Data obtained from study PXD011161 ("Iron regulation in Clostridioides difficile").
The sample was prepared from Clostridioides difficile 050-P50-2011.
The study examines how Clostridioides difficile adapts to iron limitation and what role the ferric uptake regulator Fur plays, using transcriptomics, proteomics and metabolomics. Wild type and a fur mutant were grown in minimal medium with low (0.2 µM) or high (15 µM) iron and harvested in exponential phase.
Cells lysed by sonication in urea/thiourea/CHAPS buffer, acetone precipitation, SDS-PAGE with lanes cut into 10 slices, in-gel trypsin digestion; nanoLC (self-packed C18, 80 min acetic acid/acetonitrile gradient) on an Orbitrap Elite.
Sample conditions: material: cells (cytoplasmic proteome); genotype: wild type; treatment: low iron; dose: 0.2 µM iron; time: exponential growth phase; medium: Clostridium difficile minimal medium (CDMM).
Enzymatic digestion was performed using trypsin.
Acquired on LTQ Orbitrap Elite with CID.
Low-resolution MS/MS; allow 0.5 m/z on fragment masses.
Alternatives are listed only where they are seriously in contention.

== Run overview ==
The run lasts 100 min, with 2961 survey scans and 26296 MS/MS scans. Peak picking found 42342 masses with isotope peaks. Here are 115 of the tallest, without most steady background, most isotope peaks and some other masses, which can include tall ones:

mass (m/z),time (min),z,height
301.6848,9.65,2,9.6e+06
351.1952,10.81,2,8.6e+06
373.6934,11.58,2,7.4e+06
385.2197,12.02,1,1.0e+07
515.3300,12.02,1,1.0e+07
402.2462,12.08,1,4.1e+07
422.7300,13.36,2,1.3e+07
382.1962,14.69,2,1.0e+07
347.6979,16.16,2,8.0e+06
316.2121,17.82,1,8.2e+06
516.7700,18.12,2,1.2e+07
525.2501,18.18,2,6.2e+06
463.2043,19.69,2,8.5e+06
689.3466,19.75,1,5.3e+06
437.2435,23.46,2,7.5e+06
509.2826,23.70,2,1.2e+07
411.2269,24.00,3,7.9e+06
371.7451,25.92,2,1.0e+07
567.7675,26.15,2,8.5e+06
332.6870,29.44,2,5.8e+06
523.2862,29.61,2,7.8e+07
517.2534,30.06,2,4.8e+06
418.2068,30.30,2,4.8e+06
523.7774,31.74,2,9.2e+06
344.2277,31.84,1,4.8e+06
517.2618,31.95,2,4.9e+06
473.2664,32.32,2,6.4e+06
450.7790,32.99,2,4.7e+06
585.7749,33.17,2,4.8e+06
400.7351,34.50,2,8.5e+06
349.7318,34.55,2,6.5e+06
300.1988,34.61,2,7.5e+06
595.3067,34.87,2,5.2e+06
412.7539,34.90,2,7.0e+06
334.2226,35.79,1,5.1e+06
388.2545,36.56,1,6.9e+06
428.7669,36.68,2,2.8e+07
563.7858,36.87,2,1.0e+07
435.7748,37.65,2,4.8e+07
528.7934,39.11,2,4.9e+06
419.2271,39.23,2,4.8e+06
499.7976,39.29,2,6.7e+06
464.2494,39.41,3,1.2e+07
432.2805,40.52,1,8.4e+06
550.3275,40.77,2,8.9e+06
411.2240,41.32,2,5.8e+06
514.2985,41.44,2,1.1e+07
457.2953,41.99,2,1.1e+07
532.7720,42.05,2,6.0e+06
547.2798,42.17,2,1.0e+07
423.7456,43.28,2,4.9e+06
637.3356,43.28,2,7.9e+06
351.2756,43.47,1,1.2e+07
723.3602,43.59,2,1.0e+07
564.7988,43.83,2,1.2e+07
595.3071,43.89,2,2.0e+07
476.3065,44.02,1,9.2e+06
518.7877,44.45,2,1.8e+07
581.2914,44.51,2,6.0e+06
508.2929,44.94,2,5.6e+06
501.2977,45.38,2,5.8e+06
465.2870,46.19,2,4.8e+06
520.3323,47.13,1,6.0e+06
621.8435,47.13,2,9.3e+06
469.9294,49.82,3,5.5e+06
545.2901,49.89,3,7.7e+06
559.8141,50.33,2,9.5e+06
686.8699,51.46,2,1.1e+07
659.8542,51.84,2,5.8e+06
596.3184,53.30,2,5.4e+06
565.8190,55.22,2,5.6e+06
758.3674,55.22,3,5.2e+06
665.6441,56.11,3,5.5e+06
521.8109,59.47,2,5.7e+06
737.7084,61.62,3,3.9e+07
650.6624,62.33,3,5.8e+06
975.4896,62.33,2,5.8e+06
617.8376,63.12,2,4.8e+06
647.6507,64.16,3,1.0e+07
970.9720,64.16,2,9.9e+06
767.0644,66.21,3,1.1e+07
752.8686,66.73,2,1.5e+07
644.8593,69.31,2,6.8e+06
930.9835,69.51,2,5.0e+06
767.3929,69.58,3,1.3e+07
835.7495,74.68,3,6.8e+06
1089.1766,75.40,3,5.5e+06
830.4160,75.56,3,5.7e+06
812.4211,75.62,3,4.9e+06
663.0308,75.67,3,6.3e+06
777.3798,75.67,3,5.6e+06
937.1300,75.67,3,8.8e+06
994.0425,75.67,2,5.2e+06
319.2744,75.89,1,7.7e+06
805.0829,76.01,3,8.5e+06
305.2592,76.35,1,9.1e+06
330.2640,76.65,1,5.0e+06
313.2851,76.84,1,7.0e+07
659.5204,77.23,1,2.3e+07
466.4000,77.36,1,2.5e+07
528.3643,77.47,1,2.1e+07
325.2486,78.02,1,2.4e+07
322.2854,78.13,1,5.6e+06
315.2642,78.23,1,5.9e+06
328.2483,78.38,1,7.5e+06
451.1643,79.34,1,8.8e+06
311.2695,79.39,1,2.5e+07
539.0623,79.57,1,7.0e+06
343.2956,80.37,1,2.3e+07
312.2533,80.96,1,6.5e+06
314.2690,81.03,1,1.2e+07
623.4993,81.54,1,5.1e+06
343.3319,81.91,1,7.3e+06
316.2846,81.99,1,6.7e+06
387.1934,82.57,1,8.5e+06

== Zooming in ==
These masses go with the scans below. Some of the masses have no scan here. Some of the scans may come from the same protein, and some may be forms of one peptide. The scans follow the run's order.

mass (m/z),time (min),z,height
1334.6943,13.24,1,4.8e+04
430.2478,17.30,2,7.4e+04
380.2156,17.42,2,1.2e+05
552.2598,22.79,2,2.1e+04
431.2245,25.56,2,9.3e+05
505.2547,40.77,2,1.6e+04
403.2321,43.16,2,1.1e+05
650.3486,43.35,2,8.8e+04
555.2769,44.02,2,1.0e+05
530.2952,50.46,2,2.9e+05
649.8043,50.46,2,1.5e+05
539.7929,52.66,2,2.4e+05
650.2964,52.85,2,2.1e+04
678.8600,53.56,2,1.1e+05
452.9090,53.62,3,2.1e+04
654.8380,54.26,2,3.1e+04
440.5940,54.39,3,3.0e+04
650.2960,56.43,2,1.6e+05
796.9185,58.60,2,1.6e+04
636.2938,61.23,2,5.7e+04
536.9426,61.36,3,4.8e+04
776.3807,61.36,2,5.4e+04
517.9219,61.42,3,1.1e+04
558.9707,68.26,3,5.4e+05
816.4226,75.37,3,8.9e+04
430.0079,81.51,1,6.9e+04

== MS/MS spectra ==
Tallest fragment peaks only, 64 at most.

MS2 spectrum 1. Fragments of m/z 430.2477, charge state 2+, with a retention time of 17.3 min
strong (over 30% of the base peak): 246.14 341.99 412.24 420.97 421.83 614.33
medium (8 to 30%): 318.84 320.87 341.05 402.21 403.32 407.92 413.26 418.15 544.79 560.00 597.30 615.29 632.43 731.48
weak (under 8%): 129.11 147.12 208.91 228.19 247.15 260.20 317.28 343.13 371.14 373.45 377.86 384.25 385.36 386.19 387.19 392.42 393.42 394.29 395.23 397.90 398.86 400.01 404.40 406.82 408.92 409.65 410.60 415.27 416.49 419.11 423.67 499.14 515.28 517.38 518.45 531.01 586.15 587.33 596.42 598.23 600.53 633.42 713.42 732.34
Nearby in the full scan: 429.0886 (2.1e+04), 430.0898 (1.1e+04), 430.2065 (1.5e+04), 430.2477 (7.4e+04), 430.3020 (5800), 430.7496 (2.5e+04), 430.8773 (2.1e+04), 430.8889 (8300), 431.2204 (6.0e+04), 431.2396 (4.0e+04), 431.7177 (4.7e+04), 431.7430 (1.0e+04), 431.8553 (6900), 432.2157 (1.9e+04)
First choice: KVDGVDVK
Match confidence: very strong
Assignments:
* 129.11 = y1-H2O
* 147.12 = y1
* 246.14 = y2
* 420.97 = precursor-H2O^2
* 517.38 = y5
* 597.30 = b6-NH3
* 598.23 = b6-NH3+i
* 614.33 = b6
* 615.29 = b6+i
* 632.43 = y6
* 633.42 = y6+i
* 731.48 = y7
* 732.34 = y7+i

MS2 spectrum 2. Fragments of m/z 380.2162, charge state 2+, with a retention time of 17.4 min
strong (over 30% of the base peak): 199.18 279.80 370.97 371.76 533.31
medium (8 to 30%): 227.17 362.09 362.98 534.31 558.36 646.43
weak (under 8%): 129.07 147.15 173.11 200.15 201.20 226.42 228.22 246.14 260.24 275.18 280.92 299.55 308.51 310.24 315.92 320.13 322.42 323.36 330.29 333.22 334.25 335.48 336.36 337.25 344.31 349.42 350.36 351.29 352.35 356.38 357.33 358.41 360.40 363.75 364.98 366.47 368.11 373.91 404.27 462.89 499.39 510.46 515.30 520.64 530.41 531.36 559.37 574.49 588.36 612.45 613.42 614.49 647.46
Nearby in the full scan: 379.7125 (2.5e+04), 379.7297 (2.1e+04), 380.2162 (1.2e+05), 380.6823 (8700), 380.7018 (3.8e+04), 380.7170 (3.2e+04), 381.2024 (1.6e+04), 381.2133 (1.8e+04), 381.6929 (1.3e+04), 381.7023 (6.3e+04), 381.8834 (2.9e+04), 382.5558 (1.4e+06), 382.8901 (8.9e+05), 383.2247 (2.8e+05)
First choice: LIEEGAK
Match confidence: moderate
Assignments:
* 199.18 = a2
* 201.20 = y2-NH3
* 227.17 = b2
* 356.38 = b3
* 370.97 = precursor-H2O^2
* 404.27 = y4
* 515.30 = y5-H2O
* 533.31 = y5
* 534.31 = y5+i
* 646.43 = y6
* 647.46 = y6+i

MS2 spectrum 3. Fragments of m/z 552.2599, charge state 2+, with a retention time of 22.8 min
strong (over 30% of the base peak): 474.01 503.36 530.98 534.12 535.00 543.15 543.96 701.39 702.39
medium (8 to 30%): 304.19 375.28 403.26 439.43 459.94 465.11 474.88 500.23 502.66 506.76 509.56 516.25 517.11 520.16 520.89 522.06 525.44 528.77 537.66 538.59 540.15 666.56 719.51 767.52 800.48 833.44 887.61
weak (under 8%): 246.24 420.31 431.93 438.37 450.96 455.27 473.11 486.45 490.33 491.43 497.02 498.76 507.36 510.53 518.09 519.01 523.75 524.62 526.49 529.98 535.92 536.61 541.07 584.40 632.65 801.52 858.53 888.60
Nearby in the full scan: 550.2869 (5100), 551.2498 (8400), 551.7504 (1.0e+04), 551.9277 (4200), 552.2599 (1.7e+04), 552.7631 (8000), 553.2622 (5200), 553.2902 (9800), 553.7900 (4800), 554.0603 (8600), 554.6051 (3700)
First choice: VGM[+15.9949]VPNEDAR
Match confidence: moderate
Assignments:
* 246.24 = y2
* 304.19 = b3
* 375.28 = a4
* 403.26 = b4
* 490.33 = y4
* 500.23 = b5
* 543.15 = precursor-H2O^2
* 701.39 = y6
* 702.39 = y6+i
* 800.48 = y7
* 801.52 = y7+i
* 858.53 = b8

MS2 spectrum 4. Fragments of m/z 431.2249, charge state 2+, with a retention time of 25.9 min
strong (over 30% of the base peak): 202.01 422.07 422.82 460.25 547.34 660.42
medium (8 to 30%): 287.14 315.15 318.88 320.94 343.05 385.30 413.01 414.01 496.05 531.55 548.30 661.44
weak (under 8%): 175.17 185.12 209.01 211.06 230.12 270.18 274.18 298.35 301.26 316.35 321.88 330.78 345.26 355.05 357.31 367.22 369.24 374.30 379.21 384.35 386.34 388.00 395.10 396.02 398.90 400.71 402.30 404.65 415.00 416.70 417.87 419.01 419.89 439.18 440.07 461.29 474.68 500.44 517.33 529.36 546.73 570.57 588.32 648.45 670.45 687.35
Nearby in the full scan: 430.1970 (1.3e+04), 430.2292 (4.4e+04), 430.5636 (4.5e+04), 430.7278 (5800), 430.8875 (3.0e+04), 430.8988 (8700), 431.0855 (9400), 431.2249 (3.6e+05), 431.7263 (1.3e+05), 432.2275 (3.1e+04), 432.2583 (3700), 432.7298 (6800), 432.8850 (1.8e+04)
First choice: SNISDAVR
Match confidence: very strong
Assignments:
* 175.17 = y1
* 185.12 = b2-NH3
* 202.01 = b2
* 274.18 = y2
* 287.14 = a3
* 315.15 = b3
* 345.26 = y3
* 385.30 = b4-NH3
* 386.34 = b4-NH3+i
* 402.30 = b4
* 422.07 = precursor-H2O^2
* 460.25 = y4
* 461.29 = y4+i
* 517.33 = b5
* 547.34 = y5
* 548.30 = y5+i
* 588.32 = b6
* 660.42 = y6
* 661.44 = y6+i
* 687.35 = b7

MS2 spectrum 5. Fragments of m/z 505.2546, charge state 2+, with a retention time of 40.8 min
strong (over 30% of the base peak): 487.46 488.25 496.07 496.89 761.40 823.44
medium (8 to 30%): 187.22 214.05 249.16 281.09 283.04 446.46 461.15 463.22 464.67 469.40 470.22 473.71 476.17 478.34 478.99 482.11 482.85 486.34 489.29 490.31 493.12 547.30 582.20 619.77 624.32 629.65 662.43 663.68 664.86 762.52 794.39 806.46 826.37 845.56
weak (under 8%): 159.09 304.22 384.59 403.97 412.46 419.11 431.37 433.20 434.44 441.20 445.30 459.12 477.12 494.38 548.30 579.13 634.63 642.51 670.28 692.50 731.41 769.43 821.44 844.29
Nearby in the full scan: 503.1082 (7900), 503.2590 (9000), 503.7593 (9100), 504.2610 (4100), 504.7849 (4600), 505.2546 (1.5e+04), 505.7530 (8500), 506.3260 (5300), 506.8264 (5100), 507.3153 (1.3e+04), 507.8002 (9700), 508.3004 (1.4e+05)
First choice: TM[+15.9949]VDPFVGK
Match confidence: weak
Assignments:
* 249.16 = b2
* 433.20 = y4-NH3
* 445.30 = b4-H2O
* 463.22 = b4
* 496.07 = precursor-H2O^2
* 547.30 = y5
* 548.30 = y5+i
* 662.43 = y6
* 761.40 = y7
* 762.52 = y7+i
* 806.46 = b7

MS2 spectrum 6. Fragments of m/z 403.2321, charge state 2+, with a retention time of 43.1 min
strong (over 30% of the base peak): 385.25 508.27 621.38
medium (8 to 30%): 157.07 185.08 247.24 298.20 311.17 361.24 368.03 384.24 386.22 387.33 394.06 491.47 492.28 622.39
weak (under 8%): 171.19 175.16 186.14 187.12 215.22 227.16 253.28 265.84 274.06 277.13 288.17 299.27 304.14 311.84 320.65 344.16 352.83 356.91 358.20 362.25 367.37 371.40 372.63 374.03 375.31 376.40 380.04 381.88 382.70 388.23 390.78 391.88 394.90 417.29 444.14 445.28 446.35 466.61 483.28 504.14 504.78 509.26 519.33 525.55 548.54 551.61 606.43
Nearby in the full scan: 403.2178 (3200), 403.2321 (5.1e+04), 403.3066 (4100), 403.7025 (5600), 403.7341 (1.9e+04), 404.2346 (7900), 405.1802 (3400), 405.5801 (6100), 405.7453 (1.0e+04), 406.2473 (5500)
First choice: AIIFGER
Match confidence: very strong
Assignments:
* 157.07 = y1-H2O or a2
* 175.16 = y1
* 185.08 = b2
* 298.20 = b3
* 304.14 = y2
* 311.17 = y5^2
* 344.16 = y3-NH3
* 361.24 = y3
* 362.25 = y3+i
* 368.03 = y6^2
* 394.06 = precursor-H2O^2
* 445.28 = b4
* 446.35 = b4+i
* 508.27 = y4
* 509.26 = y4+i
* 621.38 = y5
* 622.39 = y5+i

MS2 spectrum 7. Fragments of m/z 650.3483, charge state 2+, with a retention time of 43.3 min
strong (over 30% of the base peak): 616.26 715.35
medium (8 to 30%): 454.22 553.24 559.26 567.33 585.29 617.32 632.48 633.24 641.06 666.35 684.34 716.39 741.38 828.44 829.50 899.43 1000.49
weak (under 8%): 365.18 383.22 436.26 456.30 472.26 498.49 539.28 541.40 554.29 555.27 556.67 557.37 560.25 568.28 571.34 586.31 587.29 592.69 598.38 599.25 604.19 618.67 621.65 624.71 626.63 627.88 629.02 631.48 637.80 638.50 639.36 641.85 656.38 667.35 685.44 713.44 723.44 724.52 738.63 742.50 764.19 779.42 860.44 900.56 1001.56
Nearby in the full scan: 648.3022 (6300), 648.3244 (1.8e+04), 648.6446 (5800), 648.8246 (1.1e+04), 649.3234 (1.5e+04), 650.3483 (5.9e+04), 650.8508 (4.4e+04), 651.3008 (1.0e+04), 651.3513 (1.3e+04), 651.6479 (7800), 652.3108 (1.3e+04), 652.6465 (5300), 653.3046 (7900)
First choice: EGITAIVGPNGSGK
Match confidence: very strong
Assignments:
* 383.22 = b4-H2O
* 454.22 = b5-H2O
* 472.26 = b5
* 559.26 = y6
* 560.25 = y6+i
* 567.33 = b6-H2O
* 585.29 = b6
* 586.31 = b6+i
* 616.26 = y7
* 617.32 = y7+i
* 656.38 = a7
* 666.35 = b7-H2O
* 667.35 = b7-H2O+i
* 684.34 = b7
* 685.44 = b7+i
* 715.35 = y8
* 716.39 = y8+i
* 723.44 = b8-H2O
* 724.52 = b8-H2O+i
* 741.38 = b8
* 742.50 = b8+i
* 828.44 = y9
* 829.50 = y9+i
* 899.43 = y10
* 900.56 = y10+i
* 1000.49 = y11
* 1001.56 = y11+i

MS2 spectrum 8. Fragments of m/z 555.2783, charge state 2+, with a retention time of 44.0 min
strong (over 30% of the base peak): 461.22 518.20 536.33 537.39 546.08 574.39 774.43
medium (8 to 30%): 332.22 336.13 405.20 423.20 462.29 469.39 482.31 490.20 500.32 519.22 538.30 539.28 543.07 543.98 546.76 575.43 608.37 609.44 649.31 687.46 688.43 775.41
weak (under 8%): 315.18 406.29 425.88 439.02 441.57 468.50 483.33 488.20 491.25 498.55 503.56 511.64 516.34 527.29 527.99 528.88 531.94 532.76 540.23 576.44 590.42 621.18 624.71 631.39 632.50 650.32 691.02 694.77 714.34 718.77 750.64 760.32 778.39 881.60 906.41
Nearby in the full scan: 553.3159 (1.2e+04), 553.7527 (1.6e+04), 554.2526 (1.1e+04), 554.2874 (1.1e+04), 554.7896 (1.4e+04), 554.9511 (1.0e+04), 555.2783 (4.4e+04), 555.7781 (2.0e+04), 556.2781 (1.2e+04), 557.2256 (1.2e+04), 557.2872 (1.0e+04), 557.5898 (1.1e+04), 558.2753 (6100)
First choice: DGYSIIEQGK
Match confidence: very strong
Assignments:
* 315.18 = y3-NH3
* 332.22 = y3
* 336.13 = b3
* 405.20 = b4-H2O
* 423.20 = b4
* 461.22 = y4
* 462.29 = y4+i
* 469.39 = y8^2
* 518.20 = b5-H2O
* 519.22 = b5-H2O+i
* 536.33 = b5
* 546.08 = precursor-H2O^2
* 574.39 = y5
* 575.43 = y5+i
* 631.39 = b6-H2O
* 649.31 = b6
* 650.32 = b6+i
* 687.46 = y6
* 688.43 = y6+i
* 760.32 = b7-H2O
* 774.43 = y7
* 775.41 = y7+i
* 778.39 = b7
* 906.41 = b8

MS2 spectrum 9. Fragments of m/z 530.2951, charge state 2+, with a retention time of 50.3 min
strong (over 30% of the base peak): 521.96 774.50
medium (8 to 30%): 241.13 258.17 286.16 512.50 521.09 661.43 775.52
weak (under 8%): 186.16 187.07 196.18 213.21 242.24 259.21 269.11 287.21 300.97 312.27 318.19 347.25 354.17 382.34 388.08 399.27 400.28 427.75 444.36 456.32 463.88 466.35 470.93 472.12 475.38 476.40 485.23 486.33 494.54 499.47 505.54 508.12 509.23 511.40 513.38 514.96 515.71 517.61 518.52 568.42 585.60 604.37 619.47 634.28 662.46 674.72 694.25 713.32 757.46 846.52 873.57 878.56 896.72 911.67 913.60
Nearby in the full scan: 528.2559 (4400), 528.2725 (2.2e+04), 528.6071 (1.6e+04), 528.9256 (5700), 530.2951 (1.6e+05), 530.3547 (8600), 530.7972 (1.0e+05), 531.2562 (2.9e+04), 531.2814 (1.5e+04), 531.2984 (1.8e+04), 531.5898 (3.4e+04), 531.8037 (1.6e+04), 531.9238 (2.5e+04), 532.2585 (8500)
First choice: WVLGEQSIK
Match confidence: very strong
Assignments:
* 258.17 = a2
* 286.16 = b2
* 347.25 = y3
* 399.27 = b3
* 400.28 = b3+i
* 475.38 = y4
* 476.40 = y4+i
* 521.09 = precursor-H2O^2
* 604.37 = y5
* 661.43 = y6
* 662.46 = y6+i
* 774.50 = y7
* 775.52 = y7+i
* 873.57 = y8

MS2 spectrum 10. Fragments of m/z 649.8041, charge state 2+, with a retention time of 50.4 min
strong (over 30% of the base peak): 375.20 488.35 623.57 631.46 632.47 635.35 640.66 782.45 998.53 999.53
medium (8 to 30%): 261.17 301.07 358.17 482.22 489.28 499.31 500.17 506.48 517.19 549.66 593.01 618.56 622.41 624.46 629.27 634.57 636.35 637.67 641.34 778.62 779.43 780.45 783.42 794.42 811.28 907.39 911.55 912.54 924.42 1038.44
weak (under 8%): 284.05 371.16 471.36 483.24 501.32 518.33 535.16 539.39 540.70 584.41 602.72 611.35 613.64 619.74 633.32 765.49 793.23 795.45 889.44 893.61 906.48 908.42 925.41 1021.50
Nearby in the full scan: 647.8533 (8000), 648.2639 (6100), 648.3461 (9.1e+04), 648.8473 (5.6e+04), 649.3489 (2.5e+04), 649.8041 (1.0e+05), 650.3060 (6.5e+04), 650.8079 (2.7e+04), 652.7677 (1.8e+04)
First choice: NGESEFFLNNK
Match confidence: very strong
Assignments:
* 261.17 = y2
* 284.05 = b3-NH3
* 301.07 = b3
* 358.17 = y3-NH3
* 371.16 = b4-NH3
* 375.20 = y3
* 471.36 = y4-NH3
* 488.35 = y4
* 489.28 = y4+i
* 500.17 = b5-NH3
* 501.32 = b5-NH3+i
* 517.19 = b5
* 593.01 = y10^2
* 635.35 = y5
* 636.35 = y5+i
* 640.66 = precursor-H2O^2
* 765.49 = y6-NH3
* 782.45 = y6
* 783.42 = y6+i
* 793.23 = b7-H2O
* 811.28 = b7
* 893.61 = y7-H2O
* 906.48 = b8-H2O
* 907.39 = b8-NH3
* 908.42 = b8-NH3+i
* 911.55 = y7
* 912.54 = y7+i
* 924.42 = b8
* 925.41 = b8+i
* 998.53 = y8
* 999.53 = y8+i
* 1021.50 = b9-NH3
* 1038.44 = b9

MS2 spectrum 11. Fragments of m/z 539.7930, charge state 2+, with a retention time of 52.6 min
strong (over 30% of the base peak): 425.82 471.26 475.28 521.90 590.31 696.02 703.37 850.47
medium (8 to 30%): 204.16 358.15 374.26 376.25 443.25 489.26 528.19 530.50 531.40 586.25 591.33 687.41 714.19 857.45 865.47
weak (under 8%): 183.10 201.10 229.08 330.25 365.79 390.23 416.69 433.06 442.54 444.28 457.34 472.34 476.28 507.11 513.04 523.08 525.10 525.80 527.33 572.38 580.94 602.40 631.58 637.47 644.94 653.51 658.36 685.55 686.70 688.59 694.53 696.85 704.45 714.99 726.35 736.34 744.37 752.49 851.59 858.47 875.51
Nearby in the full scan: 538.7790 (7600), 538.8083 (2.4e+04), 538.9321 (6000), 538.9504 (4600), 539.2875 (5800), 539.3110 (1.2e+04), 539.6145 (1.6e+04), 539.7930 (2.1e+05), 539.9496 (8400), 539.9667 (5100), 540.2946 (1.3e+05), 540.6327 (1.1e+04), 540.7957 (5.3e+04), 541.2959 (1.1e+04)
First choice: EVFLDTGIGK
Match confidence: very strong
Assignments:
* 201.10 = a2
* 204.16 = y2
* 229.08 = b2
* 358.15 = b3-H2O
* 374.26 = y4
* 376.25 = b3
* 425.82 = y8^2
* 457.34 = y5-H2O
* 471.26 = b4-H2O
* 472.34 = b4-H2O+i
* 475.28 = y5
* 476.28 = y5+i
* 489.26 = b4
* 572.38 = y6-H2O
* 586.25 = b5-H2O
* 590.31 = y6
* 591.33 = y6+i
* 687.41 = b6-H2O
* 688.59 = b6-H2O+i
* 703.37 = y7
* 704.45 = y7+i
* 744.37 = b7-H2O
* 850.47 = y8
* 851.59 = y8+i
* 857.45 = b8-H2O
* 858.47 = b8-H2O+i
* 875.51 = b8

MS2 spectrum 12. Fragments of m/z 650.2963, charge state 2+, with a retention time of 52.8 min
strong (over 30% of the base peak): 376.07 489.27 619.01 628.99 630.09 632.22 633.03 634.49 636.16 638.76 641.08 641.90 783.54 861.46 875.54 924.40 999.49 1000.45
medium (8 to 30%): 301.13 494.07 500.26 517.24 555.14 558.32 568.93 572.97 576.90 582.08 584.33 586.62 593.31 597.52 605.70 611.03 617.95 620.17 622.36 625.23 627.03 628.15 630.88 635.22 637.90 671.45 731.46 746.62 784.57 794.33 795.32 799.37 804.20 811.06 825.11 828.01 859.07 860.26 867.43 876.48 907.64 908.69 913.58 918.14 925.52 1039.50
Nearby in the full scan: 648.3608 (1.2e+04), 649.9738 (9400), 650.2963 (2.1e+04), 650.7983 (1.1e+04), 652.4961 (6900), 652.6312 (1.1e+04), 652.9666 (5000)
Compared with scan 10, the neutral mass is about 0.98 Da heavier. Shared peaks include that scan's b3, b5, b8 and y10^2.
First choice: NGESEFFLN[+0.9840]NK
Match confidence: moderate
Alternatives: NGESEFFLNN[+0.9840]K - very weak
Assignments (best match):
* 301.13 = b3
* 376.07 = y3
* 489.27 = y4
* 500.26 = y8^2 or b5-NH3
* 517.24 = b5
* 593.31 = y10^2
* 636.16 = y5
* 641.08 = precursor-H2O^2
* 783.54 = y6
* 784.57 = y6+i
* 794.33 = b7-NH3
* 924.40 = b8
* 925.52 = b8+i
* 999.49 = y8
* 1039.50 = b9

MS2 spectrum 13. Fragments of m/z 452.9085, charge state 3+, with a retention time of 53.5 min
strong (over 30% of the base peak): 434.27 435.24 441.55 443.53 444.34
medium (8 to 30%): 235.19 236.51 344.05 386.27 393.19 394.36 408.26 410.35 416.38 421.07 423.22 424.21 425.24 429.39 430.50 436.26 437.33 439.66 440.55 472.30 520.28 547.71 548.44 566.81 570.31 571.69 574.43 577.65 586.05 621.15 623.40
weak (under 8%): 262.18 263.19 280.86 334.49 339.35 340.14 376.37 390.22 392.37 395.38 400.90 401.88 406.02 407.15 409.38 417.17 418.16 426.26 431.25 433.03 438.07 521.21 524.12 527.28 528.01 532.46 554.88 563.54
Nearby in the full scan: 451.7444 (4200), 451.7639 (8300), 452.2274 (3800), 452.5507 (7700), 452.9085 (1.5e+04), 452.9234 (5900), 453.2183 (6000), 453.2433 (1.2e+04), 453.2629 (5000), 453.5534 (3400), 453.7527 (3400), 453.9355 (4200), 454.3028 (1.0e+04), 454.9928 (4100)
First choice: VDEILSNNPLSR
Match confidence: strong
Assignments:
* 262.18 = y2
* 344.05 = b3
* 386.27 = b7^2
* 394.36 = y7^2
* 434.27 = b8-H2O^2
* 443.53 = b8^2
* 472.30 = y4
* 548.44 = b10^2
* 570.31 = b5

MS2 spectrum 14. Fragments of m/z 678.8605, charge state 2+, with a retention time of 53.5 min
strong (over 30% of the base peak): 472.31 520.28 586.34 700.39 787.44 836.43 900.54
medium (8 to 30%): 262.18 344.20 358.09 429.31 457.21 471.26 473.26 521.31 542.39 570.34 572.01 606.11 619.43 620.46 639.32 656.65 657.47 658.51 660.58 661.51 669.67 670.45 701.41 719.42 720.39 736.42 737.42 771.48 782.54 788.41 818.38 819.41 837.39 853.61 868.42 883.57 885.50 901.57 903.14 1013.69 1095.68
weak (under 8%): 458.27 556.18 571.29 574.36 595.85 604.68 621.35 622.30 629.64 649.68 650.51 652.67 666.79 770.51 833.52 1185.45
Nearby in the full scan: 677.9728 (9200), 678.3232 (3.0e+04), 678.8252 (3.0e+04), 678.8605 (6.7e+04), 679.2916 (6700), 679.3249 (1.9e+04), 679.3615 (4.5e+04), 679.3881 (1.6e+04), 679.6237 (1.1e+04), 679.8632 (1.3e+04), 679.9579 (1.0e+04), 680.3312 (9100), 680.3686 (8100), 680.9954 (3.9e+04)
The same neutral mass as scan 13, at another charge and at about the same time. The peaks in common include scan 13's b3, b5, y2 and y4.
First choice: VDEILSNNPLSR
Match confidence: very strong
Assignments:
* 262.18 = y2
* 344.20 = b3
* 429.31 = a4
* 457.21 = b4
* 458.27 = b4+i
* 472.31 = y4
* 473.26 = y4+i
* 542.39 = a5
* 570.34 = b5
* 571.29 = b5+i
* 572.01 = y10^2
* 586.34 = y5
* 629.64 = y11^2
* 639.32 = b6-H2O
* 657.47 = b6
* 700.39 = y6
* 701.41 = y6+i
* 770.51 = y7-NH3
* 771.48 = b7
* 787.44 = y7
* 788.41 = y7+i
* 868.42 = b8-NH3
* 885.50 = b8
* 900.54 = y8
* 901.57 = y8+i
* 1013.69 = y9
* 1095.68 = b10

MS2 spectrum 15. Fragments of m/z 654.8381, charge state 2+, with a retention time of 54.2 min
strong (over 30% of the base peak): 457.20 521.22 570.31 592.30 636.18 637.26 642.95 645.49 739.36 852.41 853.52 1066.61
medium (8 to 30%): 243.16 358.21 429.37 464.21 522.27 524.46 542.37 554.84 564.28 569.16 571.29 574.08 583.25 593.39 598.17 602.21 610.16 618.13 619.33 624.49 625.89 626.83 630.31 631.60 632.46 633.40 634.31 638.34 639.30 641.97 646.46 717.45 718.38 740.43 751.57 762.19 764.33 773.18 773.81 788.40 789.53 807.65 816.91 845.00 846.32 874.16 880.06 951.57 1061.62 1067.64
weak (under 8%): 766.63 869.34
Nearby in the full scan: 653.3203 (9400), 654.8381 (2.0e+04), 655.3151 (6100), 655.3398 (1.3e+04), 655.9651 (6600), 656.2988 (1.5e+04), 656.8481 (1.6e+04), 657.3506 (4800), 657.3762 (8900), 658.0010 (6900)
First choice: LEDVIFAGTDTK
Match confidence: very strong
Assignments:
* 243.16 = b2
* 358.21 = b3
* 457.20 = b4
* 464.21 = y4
* 521.22 = y5
* 522.27 = y5+i
* 542.37 = a5
* 570.31 = b5
* 571.29 = b5+i
* 592.30 = y6
* 593.39 = y6+i
* 645.49 = precursor-H2O^2
* 717.45 = b6
* 739.36 = y7
* 740.43 = y7+i
* 788.40 = b7
* 789.53 = b7+i
* 852.41 = y8
* 853.52 = y8+i
* 951.57 = y9
* 1061.62 = b10
* 1066.61 = y10
* 1067.64 = y10+i

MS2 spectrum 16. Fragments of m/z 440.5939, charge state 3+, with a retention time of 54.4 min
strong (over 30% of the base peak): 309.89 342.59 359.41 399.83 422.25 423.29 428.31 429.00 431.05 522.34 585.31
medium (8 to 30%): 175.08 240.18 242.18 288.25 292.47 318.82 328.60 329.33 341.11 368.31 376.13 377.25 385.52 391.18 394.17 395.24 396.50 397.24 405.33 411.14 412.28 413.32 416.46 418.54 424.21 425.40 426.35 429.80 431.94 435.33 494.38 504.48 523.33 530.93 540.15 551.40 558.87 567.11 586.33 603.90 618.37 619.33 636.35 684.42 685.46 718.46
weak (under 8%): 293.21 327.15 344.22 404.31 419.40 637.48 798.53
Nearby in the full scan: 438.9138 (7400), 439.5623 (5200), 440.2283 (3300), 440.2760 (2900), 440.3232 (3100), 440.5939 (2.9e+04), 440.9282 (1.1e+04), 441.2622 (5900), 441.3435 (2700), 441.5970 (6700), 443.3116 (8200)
First choice: LKTLEVNSFIR
Match confidence: very strong
Assignments:
* 175.08 = y1
* 242.18 = b2
* 288.25 = y2
* 293.21 = b5^2
* 318.82 = y5^2
* 342.59 = b6^2
* 368.31 = y6^2
* 399.83 = b7^2
* 428.31 = a4
* 435.33 = y3
* 522.34 = y4
* 523.33 = y4+i
* 585.31 = b5
* 586.33 = b5+i
* 603.90 = y10^2
* 636.35 = y5
* 637.48 = y5+i
* 684.42 = b6
* 798.53 = b7

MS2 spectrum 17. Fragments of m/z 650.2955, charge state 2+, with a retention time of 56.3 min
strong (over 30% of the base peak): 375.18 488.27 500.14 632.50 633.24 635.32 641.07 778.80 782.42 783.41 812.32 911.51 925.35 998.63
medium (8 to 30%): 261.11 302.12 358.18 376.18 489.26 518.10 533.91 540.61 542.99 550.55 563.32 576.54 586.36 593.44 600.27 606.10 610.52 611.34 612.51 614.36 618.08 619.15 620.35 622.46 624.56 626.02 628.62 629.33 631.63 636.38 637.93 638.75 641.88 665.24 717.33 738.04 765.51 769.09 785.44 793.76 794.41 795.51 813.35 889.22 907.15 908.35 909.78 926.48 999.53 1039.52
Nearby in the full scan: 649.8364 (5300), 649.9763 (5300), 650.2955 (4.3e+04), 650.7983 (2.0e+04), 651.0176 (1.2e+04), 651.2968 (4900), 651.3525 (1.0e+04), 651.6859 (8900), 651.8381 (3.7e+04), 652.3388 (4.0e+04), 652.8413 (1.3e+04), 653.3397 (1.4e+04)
Against scan 10, this peptide measures about 0.98 Da heavier. Recurring here: scan 10's y2, y3, y4, y5, y6, y7 and y8.
First choice: N[+0.9840]GESEFFLNNK
Match confidence: strong
Assignments:
* 261.11 = y2
* 302.12 = b3
* 358.18 = y3-NH3
* 375.18 = y3
* 376.18 = y3+i
* 488.27 = y4
* 489.26 = y4+i
* 500.14 = b5-H2O or y8^2
* 518.10 = b5
* 635.32 = y5
* 636.38 = y5+i
* 641.07 = precursor-H2O^2
* 665.24 = b6
* 782.42 = y6
* 783.41 = y6+i
* 812.32 = b7
* 813.35 = b7+i
* 911.51 = y7
* 925.35 = b8
* 926.48 = b8+i
* 998.63 = y8
* 999.53 = y8+i
* 1039.52 = b9

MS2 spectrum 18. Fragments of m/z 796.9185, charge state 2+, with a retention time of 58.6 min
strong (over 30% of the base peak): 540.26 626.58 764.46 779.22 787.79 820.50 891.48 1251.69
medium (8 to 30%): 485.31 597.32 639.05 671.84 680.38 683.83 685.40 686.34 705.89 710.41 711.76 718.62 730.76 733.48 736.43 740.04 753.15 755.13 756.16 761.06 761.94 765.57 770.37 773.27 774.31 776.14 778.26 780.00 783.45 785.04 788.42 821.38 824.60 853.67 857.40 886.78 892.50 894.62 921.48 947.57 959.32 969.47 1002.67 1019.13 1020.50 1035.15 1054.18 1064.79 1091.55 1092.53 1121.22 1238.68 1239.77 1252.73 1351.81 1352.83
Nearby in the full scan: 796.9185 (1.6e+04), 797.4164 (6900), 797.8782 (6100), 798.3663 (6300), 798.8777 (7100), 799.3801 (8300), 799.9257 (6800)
First choice: QIIFAEAPQAETFK
Match confidence: strong
Assignments:
* 485.31 = b4-NH3
* 685.40 = b6-NH3
* 787.79 = precursor-H2O^2
* 820.50 = y7
* 821.38 = y7+i
* 891.48 = y8
* 892.50 = y8+i
* 1020.50 = y9
* 1091.55 = y10
* 1238.68 = y11
* 1239.77 = y11+i
* 1351.81 = y12
* 1352.83 = y12+i

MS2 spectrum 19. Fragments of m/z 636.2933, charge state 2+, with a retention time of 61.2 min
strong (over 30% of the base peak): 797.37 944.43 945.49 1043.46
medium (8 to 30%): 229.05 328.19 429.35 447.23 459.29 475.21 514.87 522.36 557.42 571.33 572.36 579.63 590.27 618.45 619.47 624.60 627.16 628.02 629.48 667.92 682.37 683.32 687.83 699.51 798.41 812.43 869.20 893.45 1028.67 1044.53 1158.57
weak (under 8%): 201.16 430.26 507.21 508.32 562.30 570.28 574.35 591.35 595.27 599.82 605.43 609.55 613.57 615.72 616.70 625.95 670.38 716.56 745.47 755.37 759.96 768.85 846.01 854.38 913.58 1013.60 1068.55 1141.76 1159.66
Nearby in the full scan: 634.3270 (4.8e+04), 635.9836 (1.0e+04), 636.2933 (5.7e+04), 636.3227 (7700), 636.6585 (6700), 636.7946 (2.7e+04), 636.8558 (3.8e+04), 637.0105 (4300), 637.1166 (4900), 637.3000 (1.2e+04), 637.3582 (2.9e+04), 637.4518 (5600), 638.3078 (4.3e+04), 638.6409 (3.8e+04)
First choice: IDVFDSDEFGK
Match confidence: very strong
Assignments:
* 201.16 = a2
* 229.05 = b2
* 328.19 = b3
* 447.23 = a4
* 475.21 = b4
* 522.36 = y9^2
* 562.30 = a5
* 590.27 = b5
* 591.35 = b5+i
* 595.27 = y5
* 627.16 = precursor-H2O^2
* 682.37 = y6
* 683.32 = y6+i
* 797.37 = y7
* 798.41 = y7+i
* 893.45 = a8
* 944.43 = y8
* 945.49 = y8+i
* 1043.46 = y9
* 1044.53 = y9+i
* 1068.55 = b9
* 1158.57 = y10
* 1159.66 = y10+i

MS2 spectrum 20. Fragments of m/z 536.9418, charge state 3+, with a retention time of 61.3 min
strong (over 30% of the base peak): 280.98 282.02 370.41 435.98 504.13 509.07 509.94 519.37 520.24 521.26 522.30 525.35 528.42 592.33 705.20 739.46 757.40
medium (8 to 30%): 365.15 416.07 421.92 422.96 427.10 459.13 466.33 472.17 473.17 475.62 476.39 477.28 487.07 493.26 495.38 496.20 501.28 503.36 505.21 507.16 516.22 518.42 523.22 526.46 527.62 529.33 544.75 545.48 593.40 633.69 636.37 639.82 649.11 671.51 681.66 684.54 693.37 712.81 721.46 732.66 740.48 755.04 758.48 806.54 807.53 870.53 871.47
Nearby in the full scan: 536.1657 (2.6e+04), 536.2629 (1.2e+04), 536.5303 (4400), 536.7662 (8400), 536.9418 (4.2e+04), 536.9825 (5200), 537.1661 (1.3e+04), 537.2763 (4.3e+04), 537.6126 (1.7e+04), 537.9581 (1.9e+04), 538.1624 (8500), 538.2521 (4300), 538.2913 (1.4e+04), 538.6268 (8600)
Relative to scan 15, this peptide measures about 300.14 Da heavier. The peaks in common include that scan's y5, y6 and y7. Shifted by that mass: that scan's b4 to 757.40 (b7 here), b5 to 870.53 (b8 here).
First choice: GDKLEDVIFAGTDTK
Match confidence: strong
Assignments:
* 370.41 = y7^2
* 435.98 = b8^2
* 521.26 = y5
* 522.30 = y5+i
* 544.75 = b10^2
* 592.33 = y6
* 593.40 = y6+i
* 681.66 = b13^2
* 739.46 = y7
* 740.48 = y7+i
* 757.40 = b7
* 758.48 = b7+i
* 870.53 = b8

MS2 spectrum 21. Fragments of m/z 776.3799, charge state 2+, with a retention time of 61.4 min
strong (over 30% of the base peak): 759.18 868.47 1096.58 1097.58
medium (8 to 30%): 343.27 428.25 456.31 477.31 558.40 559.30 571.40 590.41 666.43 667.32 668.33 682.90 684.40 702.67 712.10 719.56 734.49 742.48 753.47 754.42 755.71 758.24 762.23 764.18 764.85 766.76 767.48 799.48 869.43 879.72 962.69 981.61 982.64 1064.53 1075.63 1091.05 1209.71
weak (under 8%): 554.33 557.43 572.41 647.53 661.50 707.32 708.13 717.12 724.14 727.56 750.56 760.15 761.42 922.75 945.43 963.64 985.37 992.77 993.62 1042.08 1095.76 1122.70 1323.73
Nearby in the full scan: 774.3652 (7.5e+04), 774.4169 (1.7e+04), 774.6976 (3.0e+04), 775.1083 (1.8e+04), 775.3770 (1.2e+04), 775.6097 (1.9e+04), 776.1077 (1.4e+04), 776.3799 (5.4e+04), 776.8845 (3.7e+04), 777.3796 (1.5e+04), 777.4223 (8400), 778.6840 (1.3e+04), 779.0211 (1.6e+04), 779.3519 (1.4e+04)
First choice: LDNIDLDYLNESK
Match confidence: very strong
Assignments:
* 343.27 = b3
* 428.25 = a4
* 456.31 = b4
* 477.31 = y4
* 554.33 = b5-NH3
* 571.40 = b5
* 590.41 = y5
* 666.43 = b6-H2O
* 667.32 = b6-NH3
* 684.40 = b6
* 753.47 = y6
* 754.42 = y6+i
* 767.48 = precursor-H2O^2
* 799.48 = b7
* 868.47 = y7
* 869.43 = y7+i
* 945.43 = b8-NH3
* 981.61 = y8
* 982.64 = y8+i
* 1075.63 = b9
* 1096.58 = y9
* 1097.58 = y9+i
* 1209.71 = y10
* 1323.73 = y11

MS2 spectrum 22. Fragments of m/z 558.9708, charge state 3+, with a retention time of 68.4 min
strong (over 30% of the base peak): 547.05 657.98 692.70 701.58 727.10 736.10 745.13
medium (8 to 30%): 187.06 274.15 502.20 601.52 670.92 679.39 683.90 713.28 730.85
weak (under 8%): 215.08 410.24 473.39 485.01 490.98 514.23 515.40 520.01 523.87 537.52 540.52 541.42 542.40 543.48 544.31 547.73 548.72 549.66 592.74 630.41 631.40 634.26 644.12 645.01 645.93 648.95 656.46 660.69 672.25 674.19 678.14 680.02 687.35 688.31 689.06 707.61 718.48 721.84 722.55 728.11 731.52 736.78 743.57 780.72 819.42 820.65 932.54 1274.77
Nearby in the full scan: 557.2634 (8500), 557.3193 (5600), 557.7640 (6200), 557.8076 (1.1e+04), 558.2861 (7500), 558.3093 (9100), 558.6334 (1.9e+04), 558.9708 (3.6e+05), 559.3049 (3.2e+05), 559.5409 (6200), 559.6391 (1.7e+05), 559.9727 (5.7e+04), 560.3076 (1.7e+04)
First choice: no peptide assigned

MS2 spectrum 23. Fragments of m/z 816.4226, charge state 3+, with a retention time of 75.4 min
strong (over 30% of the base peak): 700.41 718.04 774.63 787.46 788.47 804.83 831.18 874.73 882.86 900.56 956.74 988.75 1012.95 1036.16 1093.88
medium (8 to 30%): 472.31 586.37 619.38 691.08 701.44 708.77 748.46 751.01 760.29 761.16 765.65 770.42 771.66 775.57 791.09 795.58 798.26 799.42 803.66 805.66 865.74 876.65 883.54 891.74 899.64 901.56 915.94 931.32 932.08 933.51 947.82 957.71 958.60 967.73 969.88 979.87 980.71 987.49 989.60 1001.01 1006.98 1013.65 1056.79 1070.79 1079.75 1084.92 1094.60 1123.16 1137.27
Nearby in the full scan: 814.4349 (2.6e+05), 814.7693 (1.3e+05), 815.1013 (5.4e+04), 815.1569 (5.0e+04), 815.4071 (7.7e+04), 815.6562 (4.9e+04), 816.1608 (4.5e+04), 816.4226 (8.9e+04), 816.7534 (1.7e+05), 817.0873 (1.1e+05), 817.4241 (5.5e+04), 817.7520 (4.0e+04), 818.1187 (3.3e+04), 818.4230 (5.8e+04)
Against scan 14, the neutral mass is about 1090.54 Da heavier. Shared peaks include that scan's y4, y5, y6, y7, y8 and y9.
First choice: DGYSIIEQGKVDEILSNNPLSR
Match confidence: very strong
Assignments:
* 472.31 = y4
* 586.37 = y5
* 700.41 = y6
* 701.44 = y6+i
* 718.04 = b13^2
* 770.42 = y7-NH3
* 771.66 = y14^2
* 774.63 = b14^2
* 787.46 = y7
* 788.47 = y7+i
* 831.18 = b15^2
* 874.73 = b16^2
* 883.54 = y8-NH3
* 900.56 = y8
* 901.56 = y8+i
* 956.74 = y17^2
* 988.75 = b18^2
* 1012.95 = y18^2
* 1013.65 = y9
* 1056.79 = y19^2
* 1093.88 = b20^2
* 1137.27 = b21^2

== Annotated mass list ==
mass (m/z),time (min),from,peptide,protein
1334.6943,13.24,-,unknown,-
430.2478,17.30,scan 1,KVDGVDVK,fldA
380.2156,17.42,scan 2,LIEEGAK (uncertain),"fldA, if the peptide is right"
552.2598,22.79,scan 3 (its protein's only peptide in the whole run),VGM[+15.9949]VPNEDAR (uncertain),"Solute-binding lipoprotein (A0AB74QD15), if the peptide is right (rests on one peptide)"
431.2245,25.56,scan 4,SNISDAVR,smc
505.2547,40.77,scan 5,TM[+15.9949]VDPFVGK (uncertain),"fusA1, if the peptide is right"
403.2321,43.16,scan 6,AIIFGER,fldA
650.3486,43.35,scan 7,EGITAIVGPNGSGK,smc
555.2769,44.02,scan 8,DGYSIIEQGK,smc
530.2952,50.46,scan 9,WVLGEQSIK,smc
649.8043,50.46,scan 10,NGESEFFLNNK,smc
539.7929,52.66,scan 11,EVFLDTGIGK,smc
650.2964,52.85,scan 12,NGESEFFLN[+0.9840]NK (site uncertain),smc
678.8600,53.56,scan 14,VDEILSNNPLSR,smc
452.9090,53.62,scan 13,VDEILSNNPLSR,smc
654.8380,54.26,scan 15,LEDVIFAGTDTK,smc
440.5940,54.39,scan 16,LKTLEVNSFIR,smc
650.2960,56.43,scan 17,N[+0.9840]GESEFFLNNK,smc
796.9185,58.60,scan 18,QIIFAEAPQAETFK,fusA1
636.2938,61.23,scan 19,IDVFDSDEFGK,speE
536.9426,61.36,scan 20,GDKLEDVIFAGTDTK,smc
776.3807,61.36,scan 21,LDNIDLDYLNESK,fldA
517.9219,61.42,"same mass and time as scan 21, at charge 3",LDNIDLDYLNESK,fldA
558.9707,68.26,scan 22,unknown,-
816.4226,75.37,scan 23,DGYSIIEQGKVDEILSNNPLSR,smc
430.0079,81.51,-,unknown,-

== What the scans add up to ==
- Scans 1, 6 and 21: 3 peptides of Flavodoxin (fldA, A0A9X8EQD9). These scans cover residues 27-34, 38-50 and 146-152 of its 162 residues. Scan 2 may belong here too.
- Scans 4, 7, 8, 9, 10, 11, 12, 13, 14, 15, 16, 17, 20 and 23: 11 peptides of Chromosome partition protein Smc (smc, Q18BB2). These scans cover residues 24-54, 58-72, 107-117, 126-157 and 222-232 of its 1184 residues.